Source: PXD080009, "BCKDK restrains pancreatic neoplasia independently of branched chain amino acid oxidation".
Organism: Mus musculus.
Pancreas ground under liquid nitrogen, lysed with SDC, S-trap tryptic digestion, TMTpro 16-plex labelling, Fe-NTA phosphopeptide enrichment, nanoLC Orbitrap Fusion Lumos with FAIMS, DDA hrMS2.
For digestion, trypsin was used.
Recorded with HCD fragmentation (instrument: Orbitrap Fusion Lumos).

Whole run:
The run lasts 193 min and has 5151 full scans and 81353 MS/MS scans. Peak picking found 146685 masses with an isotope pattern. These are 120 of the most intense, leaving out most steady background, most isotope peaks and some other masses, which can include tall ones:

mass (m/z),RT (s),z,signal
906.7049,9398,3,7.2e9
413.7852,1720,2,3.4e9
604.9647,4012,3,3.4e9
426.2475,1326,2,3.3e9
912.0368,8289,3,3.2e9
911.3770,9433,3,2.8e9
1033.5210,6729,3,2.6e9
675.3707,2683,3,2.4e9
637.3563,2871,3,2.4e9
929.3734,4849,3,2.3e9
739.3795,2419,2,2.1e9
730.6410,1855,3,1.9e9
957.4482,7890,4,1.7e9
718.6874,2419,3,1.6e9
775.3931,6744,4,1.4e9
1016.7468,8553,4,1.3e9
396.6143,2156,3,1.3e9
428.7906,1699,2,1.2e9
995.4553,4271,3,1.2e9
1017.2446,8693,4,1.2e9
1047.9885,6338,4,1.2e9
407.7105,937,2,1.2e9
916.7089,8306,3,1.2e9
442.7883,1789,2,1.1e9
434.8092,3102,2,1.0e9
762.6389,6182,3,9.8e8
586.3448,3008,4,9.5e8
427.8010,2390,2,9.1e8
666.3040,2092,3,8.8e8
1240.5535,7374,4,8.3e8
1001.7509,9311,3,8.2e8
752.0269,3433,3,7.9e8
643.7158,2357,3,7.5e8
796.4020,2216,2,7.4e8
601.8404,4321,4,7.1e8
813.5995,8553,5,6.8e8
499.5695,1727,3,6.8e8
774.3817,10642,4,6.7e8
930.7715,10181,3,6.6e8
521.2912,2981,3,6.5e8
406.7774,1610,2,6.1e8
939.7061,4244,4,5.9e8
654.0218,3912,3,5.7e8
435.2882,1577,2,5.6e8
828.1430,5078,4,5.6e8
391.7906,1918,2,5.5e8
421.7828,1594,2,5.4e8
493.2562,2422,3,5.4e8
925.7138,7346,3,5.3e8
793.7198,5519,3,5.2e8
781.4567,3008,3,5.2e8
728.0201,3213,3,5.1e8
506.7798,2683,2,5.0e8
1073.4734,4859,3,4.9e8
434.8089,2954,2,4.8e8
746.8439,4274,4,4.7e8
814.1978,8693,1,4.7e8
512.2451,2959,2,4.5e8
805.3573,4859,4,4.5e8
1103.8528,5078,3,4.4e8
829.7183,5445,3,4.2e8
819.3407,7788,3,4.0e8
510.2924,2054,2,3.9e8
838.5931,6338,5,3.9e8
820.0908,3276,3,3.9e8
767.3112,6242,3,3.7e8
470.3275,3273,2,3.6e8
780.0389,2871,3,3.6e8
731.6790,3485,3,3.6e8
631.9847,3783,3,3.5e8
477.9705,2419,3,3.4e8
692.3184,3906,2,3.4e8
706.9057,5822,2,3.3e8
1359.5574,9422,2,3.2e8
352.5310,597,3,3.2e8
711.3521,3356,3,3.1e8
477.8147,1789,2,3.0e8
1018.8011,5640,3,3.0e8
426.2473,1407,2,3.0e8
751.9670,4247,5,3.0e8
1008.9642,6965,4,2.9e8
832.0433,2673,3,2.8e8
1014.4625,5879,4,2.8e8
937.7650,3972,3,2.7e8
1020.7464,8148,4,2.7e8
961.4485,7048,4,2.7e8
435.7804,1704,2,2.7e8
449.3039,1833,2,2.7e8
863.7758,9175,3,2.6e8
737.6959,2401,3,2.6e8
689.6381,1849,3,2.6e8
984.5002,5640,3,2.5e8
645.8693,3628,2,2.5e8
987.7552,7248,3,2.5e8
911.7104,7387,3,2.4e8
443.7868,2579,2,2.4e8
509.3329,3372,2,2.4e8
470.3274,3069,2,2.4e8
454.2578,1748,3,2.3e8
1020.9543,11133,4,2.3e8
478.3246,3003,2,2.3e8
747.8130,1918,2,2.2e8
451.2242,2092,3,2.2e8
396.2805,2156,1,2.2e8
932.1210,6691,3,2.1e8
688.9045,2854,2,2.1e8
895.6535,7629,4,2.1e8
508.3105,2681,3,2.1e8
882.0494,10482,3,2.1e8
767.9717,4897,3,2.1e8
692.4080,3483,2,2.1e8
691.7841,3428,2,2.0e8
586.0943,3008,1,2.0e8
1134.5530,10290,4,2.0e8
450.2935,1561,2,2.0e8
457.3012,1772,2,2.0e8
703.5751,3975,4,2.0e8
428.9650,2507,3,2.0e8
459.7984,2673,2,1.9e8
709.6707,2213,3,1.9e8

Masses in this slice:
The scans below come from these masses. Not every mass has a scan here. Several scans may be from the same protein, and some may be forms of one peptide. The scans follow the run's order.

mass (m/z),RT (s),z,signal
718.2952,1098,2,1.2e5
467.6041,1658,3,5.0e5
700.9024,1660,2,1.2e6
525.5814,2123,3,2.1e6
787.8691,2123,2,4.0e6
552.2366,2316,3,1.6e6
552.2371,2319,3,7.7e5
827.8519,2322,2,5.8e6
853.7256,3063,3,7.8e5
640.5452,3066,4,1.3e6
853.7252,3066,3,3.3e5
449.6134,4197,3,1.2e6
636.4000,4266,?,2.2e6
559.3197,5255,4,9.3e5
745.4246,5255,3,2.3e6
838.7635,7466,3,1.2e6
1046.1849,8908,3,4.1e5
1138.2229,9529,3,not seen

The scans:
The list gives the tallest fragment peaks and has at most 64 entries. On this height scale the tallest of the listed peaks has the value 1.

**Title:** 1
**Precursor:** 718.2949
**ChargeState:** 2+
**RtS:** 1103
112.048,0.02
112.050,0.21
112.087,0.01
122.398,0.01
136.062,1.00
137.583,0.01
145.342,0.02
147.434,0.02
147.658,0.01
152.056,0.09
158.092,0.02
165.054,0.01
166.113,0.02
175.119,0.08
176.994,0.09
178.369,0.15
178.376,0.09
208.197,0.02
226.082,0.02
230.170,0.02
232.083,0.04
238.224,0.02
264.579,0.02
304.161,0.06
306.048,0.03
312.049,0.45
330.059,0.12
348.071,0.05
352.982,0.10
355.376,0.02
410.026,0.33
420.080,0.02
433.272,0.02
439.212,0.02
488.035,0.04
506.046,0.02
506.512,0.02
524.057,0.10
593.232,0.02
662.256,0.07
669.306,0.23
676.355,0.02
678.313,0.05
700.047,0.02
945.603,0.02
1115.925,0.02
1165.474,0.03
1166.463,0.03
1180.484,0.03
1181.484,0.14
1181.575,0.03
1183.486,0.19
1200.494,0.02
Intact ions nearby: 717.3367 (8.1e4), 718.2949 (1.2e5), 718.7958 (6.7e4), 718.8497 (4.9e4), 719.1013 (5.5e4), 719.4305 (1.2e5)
Best candidate: [+304.2071]-QQDS[+79.9663]C[+57.0215]EER - 0.80
Source protein: Protein Niban 1 (Niban1, Q3UW53), if the peptide is right
Peak annotations: 112.087 immonium R-17; 158.092 y(1)-17; 175.119 y(1); 304.161 y(2); 433.272 b(1); 593.232 y(4); 662.256 y(5)-98; 669.306 p-98^2; 676.355 b(3)

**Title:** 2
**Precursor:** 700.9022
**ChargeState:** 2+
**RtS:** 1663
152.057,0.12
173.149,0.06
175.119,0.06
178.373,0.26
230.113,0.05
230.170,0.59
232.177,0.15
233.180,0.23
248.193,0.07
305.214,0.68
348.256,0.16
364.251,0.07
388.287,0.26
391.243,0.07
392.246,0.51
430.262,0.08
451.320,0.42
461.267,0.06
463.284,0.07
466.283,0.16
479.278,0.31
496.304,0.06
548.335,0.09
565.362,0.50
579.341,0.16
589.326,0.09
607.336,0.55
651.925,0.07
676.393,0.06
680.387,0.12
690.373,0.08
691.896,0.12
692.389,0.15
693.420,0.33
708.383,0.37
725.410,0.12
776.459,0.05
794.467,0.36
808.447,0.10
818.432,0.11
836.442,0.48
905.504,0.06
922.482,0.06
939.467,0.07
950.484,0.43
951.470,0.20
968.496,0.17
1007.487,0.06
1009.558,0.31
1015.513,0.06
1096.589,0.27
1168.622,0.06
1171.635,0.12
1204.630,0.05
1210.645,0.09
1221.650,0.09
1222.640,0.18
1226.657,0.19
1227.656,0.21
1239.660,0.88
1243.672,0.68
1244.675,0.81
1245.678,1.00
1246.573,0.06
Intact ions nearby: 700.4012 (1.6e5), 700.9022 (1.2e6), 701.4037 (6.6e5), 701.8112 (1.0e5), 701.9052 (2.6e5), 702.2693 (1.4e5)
Best candidate: [+304.2071]-SSQTQNK[+304.2071] - 0.99
Source protein: Protein SET (Set, Q9EQU5)
Peak annotations: 305.214 tag ion; 364.251 a(1); 392.246 b(1); 451.320 y(1); 461.267 b(2)-18; 479.278 b(2); 548.335 y(2)-17; 565.362 y(2); 579.341 a(3); 589.326 b(3)-18; 607.336 b(3); 676.393 y(3)-17; 680.387 a(4); 690.373 b(4)-18; 691.896 p-18^2; 692.389 p-17^2; 693.420 y(3); 708.383 b(4); 776.459 y(4)-18; 794.467 y(4); 808.447 a(5); 818.432 b(5)-18; 836.442 b(5); 905.504 y(5)-17; 950.484 b(6); 1009.558 y(6)

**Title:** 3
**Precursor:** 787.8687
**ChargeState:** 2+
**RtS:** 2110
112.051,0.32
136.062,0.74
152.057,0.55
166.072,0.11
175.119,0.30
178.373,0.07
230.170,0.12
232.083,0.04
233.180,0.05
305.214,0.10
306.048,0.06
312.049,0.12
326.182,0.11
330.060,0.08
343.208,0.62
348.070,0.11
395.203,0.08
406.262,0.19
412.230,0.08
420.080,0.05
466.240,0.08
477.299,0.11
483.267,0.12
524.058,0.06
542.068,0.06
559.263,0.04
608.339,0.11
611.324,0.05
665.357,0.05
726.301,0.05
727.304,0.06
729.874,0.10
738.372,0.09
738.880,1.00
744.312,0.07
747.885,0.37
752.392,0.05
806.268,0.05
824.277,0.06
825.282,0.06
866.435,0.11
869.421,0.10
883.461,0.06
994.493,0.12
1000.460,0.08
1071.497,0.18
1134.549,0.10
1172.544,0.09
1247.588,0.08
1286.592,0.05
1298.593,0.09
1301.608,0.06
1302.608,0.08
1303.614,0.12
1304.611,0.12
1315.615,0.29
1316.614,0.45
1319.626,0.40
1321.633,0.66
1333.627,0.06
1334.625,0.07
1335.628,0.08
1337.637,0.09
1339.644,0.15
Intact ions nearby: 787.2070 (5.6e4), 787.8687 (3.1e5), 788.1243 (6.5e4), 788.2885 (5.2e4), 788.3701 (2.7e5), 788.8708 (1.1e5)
Best candidate: [+304.2071]-TAMGSNQAS[+79.9663]PAR - 0.99
Source protein: Protein Niban 1 (Niban1, Q3UW53)
Peak annotations: 175.119 y(1); 305.214 tag ion; 326.182 y(3)-17; 343.208 y(3); 406.262 b(1); 412.230 y(4)-98; 477.299 b(2); 483.267 y(5)-98; 608.339 b(3); 611.324 y(6)-98; 665.357 b(4); 738.880 p-98^2; 752.392 b(5); 866.435 b(6); 869.421 y(9)-98; 994.493 b(7); 1000.460 y(10)-98; 1071.497 y(11)-98; 1134.549 b(9)-98

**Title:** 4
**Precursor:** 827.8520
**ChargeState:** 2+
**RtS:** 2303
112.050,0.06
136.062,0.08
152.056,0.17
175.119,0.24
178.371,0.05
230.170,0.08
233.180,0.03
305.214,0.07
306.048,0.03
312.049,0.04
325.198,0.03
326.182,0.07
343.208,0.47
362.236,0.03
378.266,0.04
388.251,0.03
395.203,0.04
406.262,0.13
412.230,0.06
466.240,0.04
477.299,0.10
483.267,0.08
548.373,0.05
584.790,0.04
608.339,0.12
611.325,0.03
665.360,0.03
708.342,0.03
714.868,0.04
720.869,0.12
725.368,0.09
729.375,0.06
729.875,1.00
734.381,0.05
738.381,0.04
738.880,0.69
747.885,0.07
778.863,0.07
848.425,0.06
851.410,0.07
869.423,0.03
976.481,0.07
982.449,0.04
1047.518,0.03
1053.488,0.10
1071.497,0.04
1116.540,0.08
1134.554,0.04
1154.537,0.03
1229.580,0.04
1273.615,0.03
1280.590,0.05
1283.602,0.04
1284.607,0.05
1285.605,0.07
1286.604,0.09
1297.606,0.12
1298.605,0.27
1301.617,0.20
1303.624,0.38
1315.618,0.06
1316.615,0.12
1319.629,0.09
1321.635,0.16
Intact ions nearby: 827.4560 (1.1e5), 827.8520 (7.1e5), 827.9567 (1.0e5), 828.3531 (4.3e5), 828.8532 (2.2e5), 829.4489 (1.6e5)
Compared with scan 3, the neutral mass is about 79.97 Da heavier. Recurring here: that scan's b(1), b(2), b(3), b(4), y(1) and y(3).
Best candidate: [+304.2071]-TAMGS[+79.9663]NQAS[+79.9663]PAR - 0.99
Source protein: Protein Niban 1 (Niban1, Q3UW53)
Peak annotations: 175.119 y(1); 305.214 tag ion; 325.198 y(3)-18; 326.182 y(3)-17; 343.208 y(3); 378.266 a(1); 406.262 b(1); 412.230 y(4)-98; 477.299 b(2); 483.267 y(5)-98; 608.339 b(3); 611.325 y(6)-98; 665.360 b(4); 725.368 y(7)-98; 734.381 b(5)-98; 778.863 p-98^2; 848.425 b(6)-98; 976.481 b(7)-98; 1047.518 b(8)-98

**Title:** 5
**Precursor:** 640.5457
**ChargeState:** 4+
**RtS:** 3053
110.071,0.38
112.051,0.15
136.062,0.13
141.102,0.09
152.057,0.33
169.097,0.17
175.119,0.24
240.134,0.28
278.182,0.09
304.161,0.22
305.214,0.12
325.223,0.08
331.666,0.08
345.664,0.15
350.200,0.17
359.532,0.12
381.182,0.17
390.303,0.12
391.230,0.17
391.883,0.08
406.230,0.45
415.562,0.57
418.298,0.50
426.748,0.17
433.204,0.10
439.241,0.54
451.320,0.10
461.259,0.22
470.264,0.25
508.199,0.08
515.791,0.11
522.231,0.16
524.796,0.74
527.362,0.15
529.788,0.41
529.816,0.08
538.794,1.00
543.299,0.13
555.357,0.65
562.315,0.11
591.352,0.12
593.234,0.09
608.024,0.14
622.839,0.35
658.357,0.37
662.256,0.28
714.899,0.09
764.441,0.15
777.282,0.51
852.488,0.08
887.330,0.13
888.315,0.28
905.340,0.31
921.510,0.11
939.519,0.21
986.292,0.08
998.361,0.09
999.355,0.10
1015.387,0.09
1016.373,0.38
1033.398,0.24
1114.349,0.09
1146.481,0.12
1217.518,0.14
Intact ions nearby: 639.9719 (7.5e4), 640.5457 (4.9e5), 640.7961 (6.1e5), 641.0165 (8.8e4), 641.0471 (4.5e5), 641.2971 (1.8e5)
Best candidate: [+304.2071]-IHPEASHPAAIQQDS[+79.9663]C[+57.0215]EER - 0.99
Source protein: Protein Niban 1 (Niban1, Q3UW53)
Peak annotations: 110.071 immonium H; 141.102 int PA-28; 169.097 int PA; 175.119 y(1); 240.134 int PAA; 278.182 b(2)^2; 304.161 y(2); 305.214 tag ion; 359.532 b(7)^3; 390.303 a(1); 391.230 b(4)^2; 391.883 b(8)^3; 415.562 b(9)^3; 418.298 b(1); 426.748 b(5)^2; 433.204 y(3); 439.241 b(10)^3; 461.259 b(6)-18^2; 470.264 b(6)^2; 522.231 int PEASH; 527.362 a(2); 529.788 b(7)-18^2; 538.794 b(7)^2; 555.357 b(2); 593.234 y(4); 622.839 b(9)^2; 658.357 b(10)^2; 662.256 y(5)-98; 714.899 b(11)^2; 777.282 y(6)-98; 852.488 b(5); 905.340 y(7)-98; 921.510 b(6)-18; 939.519 b(6); 986.292 y(7)-17; 1033.398 y(8)-98; 1114.349 y(8)-17; 1146.481 y(9)-98; 1217.518 y(10)-98

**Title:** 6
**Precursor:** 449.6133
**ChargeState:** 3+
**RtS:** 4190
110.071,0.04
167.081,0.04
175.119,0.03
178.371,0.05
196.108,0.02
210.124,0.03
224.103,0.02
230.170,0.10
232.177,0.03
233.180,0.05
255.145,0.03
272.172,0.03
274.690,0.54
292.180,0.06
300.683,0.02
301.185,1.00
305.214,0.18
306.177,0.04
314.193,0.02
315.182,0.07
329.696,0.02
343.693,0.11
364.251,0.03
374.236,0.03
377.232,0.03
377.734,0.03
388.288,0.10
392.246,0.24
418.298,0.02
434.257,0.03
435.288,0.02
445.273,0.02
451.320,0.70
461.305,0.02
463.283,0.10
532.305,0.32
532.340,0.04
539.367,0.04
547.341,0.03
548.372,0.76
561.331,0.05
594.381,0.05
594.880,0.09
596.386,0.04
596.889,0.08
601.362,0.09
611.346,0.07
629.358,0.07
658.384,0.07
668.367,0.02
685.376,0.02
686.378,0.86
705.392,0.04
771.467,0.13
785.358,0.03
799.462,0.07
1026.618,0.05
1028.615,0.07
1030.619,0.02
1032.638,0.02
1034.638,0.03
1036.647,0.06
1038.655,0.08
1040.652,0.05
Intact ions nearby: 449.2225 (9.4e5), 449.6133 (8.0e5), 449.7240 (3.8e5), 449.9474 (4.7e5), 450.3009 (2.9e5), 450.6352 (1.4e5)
Best candidate: [+304.2071]-SAS[-18.0106]PGLPK[+304.2071] - 0.90
Source protein: Protein SET (Set, Q9EQU5)
Peak annotations: 167.081 int S[-18.0106]P; 224.103 int S[-18.0106]PG; 274.690 y(2)^2; 305.214 tag ion; 364.251 a(1); 392.246 b(1); 435.288 a(2); 445.273 b(2)-18; 451.320 y(1); 463.283 b(2); 532.305 b(3); 548.372 y(2); 601.362 a(4); 611.346 b(4)-18; 629.358 b(4); 658.384 a(5); 668.367 b(5)-18; 686.378 b(5); 771.467 a(6); 799.462 b(6)

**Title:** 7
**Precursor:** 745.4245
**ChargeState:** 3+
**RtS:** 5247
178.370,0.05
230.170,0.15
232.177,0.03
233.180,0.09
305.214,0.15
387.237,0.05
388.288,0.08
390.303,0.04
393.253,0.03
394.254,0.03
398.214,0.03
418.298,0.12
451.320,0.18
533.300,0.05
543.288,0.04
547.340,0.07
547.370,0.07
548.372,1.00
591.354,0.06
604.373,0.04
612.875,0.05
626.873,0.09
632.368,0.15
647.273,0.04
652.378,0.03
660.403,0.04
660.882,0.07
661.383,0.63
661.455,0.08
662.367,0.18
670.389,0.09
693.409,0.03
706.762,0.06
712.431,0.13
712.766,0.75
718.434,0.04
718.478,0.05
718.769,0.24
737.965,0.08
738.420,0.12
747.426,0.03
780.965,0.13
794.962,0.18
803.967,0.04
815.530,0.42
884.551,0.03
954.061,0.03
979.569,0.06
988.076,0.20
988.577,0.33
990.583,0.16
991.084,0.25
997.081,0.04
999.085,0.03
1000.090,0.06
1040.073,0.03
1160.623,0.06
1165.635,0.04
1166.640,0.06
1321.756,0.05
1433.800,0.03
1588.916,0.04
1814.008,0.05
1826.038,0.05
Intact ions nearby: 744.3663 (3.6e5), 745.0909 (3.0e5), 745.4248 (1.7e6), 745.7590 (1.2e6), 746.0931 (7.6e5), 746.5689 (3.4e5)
Best candidate: [+304.2071]-LEDK[+304.2071]SAS[+79.9663]PGLPK[+304.2071] - 0.99
Source protein: Protein SET (Set, Q9EQU5)
Peak annotations: 305.214 tag ion; 390.303 a(1); 418.298 b(1); 451.320 y(1); 547.340 b(2); 548.372 y(2); 591.354 b(5)^2; 626.873 b(6)^2; 661.383 b(7)-98^2; 661.455 y(3); 662.367 b(3); 712.766 p-98^3; 718.478 y(4); 737.965 y(9)-98^2; 738.420 b(9)-98^2; 794.962 b(10)-98^2; 815.530 y(5); 884.551 y(6)-98; 1321.756 b(7)-98; 1588.916 b(10)-98

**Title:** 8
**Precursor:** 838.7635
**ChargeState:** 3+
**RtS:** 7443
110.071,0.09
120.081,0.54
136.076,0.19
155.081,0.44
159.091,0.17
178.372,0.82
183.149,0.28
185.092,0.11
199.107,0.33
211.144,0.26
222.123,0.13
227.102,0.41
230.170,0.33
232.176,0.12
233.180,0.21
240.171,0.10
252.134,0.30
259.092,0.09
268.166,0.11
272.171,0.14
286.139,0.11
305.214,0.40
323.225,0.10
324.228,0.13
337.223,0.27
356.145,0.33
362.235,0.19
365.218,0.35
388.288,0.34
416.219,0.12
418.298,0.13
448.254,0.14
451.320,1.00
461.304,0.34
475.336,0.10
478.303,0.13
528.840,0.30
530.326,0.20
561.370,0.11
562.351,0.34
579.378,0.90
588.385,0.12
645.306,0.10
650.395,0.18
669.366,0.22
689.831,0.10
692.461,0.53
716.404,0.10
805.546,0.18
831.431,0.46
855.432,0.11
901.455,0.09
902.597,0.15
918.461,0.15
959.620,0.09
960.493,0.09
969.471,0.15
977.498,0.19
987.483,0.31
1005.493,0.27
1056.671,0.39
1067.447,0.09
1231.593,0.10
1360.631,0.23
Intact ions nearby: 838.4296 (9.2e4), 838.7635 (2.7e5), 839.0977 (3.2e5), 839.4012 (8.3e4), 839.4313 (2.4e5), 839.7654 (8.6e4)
Best candidate: [+304.2071]-GVS[+79.9663]WDSSPEEPGPLLQK[+304.2071] - 0.99
Source protein: Inositol 1,4,5-triphosphate receptor associated 1 (Irag1, Q9WUX5)
Peak annotations: 159.091 immonium W; 252.134 int PGP; 268.166 int GPL; 305.214 tag ion; 324.228 int PLL; 356.145 int PEE; 362.235 b(1); 365.218 int PGPL; 451.320 y(1); 461.304 b(2); 478.303 int PGPLL; 528.840 y(7)^2; 530.326 b(3)-98; 561.370 y(2)-18; 562.351 y(2)-17; 579.378 y(2); 692.461 y(3); 716.404 b(4)-98; 805.546 y(4); 831.431 b(5)-98; 902.597 y(5); 918.461 b(6)-98; 959.620 y(6); 1005.493 b(7)-98; 1056.671 y(7); 1231.593 b(9)-98; 1360.631 b(10)-98

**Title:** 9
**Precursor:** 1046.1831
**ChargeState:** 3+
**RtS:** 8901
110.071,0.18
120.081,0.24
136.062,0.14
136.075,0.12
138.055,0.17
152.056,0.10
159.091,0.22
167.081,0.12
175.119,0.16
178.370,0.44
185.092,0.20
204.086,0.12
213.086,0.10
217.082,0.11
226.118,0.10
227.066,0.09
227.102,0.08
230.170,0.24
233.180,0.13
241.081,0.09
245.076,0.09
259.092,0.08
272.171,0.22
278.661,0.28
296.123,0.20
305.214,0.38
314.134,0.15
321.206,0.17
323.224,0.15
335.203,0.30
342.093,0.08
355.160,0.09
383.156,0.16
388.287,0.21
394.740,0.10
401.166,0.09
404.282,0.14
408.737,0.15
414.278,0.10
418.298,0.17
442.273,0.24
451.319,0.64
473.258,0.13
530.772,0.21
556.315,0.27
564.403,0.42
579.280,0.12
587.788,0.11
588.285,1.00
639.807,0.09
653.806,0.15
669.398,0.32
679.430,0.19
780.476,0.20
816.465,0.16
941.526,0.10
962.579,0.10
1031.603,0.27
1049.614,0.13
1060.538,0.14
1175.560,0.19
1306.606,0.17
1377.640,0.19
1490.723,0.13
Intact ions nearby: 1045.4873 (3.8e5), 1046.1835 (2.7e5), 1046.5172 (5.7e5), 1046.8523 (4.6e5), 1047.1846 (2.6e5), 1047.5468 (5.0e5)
Best candidate: [+304.2071]-HNLFEDN[+0.9840]MALPSES[+79.9663]VSSLTDLK[+304.2071] - 0.90
Source protein: Protein Niban 1 (Niban1, Q3UW53)
Peak annotations: 110.071 immonium H; 120.081 immonium F; 167.081 int PS-18; 185.092 int PS; 217.082 int SE; 227.066 int ED-18; 245.076 int ED; 278.661 b(2)^2; 296.123 int PSE-18; 305.214 tag ion; 314.134 int PSE; 335.203 b(3)^2; 408.737 b(4)^2; 414.278 a(1); 442.273 b(1); 451.319 y(1); 473.258 b(5)^2; 530.772 b(6)^2; 556.315 b(2); 564.403 y(2); 579.280 b(7)-18^2; 588.285 b(7)^2; 653.806 b(8)^2; 669.398 b(3); 679.430 y(3); 780.476 y(4); 816.465 b(4); 962.579 y(6)-18; 1049.614 y(7)-18; 1060.538 b(6); 1175.560 b(7); 1306.606 b(8); 1377.640 b(9); 1490.723 b(10)

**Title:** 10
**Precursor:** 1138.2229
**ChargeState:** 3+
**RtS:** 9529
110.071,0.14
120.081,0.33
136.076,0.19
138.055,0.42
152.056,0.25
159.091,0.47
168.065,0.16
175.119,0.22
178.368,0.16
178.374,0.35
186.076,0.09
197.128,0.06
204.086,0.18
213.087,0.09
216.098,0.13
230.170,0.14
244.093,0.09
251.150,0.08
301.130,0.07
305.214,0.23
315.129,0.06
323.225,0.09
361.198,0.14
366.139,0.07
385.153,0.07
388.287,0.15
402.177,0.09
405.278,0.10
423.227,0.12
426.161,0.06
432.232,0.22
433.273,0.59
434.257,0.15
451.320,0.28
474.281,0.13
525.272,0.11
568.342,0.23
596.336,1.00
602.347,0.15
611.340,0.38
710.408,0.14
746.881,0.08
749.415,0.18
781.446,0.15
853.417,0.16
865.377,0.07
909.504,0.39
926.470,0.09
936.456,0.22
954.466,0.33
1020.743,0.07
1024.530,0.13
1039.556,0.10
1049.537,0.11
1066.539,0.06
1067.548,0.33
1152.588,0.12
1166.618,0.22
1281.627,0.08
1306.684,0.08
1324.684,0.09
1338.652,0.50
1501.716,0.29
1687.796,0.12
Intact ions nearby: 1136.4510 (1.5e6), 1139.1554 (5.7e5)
Best candidate: [+304.2071]-QYPC[+57.0215]TLVGTWNTWYGEQDQAVHLWR - 0.99
Source protein: Protein NipSnap homolog 2 (Nipsnap2, O55126)
Peak annotations: 110.071 immonium H; 136.076 immonium Y; 159.091 immonium W; 175.119 y(1); 216.098 int NT; 244.093 int QD; 251.150 int HL; 301.130 int WN; 305.214 tag ion; 315.129 int GEQ; 361.198 y(2); 402.177 int TWN; 405.278 a(1); 433.273 b(1); 474.281 y(3); 568.342 a(2); 596.336 b(2); 611.340 y(4); 710.408 y(5); 781.446 y(6); 853.417 b(4); 909.504 y(7); 926.470 a(5); 936.456 b(5)-18; 954.466 b(5); 1024.530 y(8); 1039.556 a(6); 1049.537 b(6)-18; 1067.548 b(6); 1152.588 y(9); 1166.618 b(7); 1281.627 y(10); 1306.684 b(9)-18; 1324.684 b(9); 1338.652 y(11); 1501.716 y(12); 1687.796 y(13)

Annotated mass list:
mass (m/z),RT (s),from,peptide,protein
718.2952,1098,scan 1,[+304.2071]-QQDS[+79.9663]C[+57.0215]EER (uncertain),"Niban1, if the peptide is right"
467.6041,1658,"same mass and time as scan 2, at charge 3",[+304.2071]-SSQTQNK[+304.2071],Set
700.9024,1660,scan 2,[+304.2071]-SSQTQNK[+304.2071],Set
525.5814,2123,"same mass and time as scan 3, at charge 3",[+304.2071]-TAMGSNQAS[+79.9663]PAR,Niban1
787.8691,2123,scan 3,[+304.2071]-TAMGSNQAS[+79.9663]PAR,Niban1
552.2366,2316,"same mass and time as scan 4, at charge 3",[+304.2071]-TAMGS[+79.9663]NQAS[+79.9663]PAR,Niban1
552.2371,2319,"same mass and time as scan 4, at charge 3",[+304.2071]-TAMGS[+79.9663]NQAS[+79.9663]PAR,Niban1
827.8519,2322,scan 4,[+304.2071]-TAMGS[+79.9663]NQAS[+79.9663]PAR,Niban1
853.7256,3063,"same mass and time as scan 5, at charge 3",[+304.2071]-IHPEASHPAAIQQDS[+79.9663]C[+57.0215]EER,Niban1
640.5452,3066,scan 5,[+304.2071]-IHPEASHPAAIQQDS[+79.9663]C[+57.0215]EER,Niban1
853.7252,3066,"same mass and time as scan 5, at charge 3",[+304.2071]-IHPEASHPAAIQQDS[+79.9663]C[+57.0215]EER,Niban1
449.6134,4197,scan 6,[+304.2071]-SAS[-18.0106]PGLPK[+304.2071],Set
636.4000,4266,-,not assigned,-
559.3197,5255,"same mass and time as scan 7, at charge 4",[+304.2071]-LEDK[+304.2071]SAS[+79.9663]PGLPK[+304.2071],Set
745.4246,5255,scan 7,[+304.2071]-LEDK[+304.2071]SAS[+79.9663]PGLPK[+304.2071],Set
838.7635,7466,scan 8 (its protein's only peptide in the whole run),[+304.2071]-GVS[+79.9663]WDSSPEEPGPLLQK[+304.2071],Irag1 (rests on one peptide)
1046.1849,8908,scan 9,[+304.2071]-HNLFEDN[+0.9840]MALPSES[+79.9663]VSSLTDLK[+304.2071],Niban1
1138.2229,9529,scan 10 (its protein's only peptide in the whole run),[+304.2071]-QYPC[+57.0215]TLVGTWNTWYGEQDQAVHLWR,Nipsnap2 (rests on one peptide)

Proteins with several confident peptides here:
- Scans 2, 6 and 7: 3 peptides of Protein SET (Set, Q9EQU5). These scans cover residues 24-35 and 182-188 of its 289 residues.
- Scans 3, 4, 5 and 9: 3 peptides of Protein Niban 1 (Niban1, Q3UW53). These scans cover residues 565-598 and 741-759 of its 926 residues. Scan 1 may belong here too.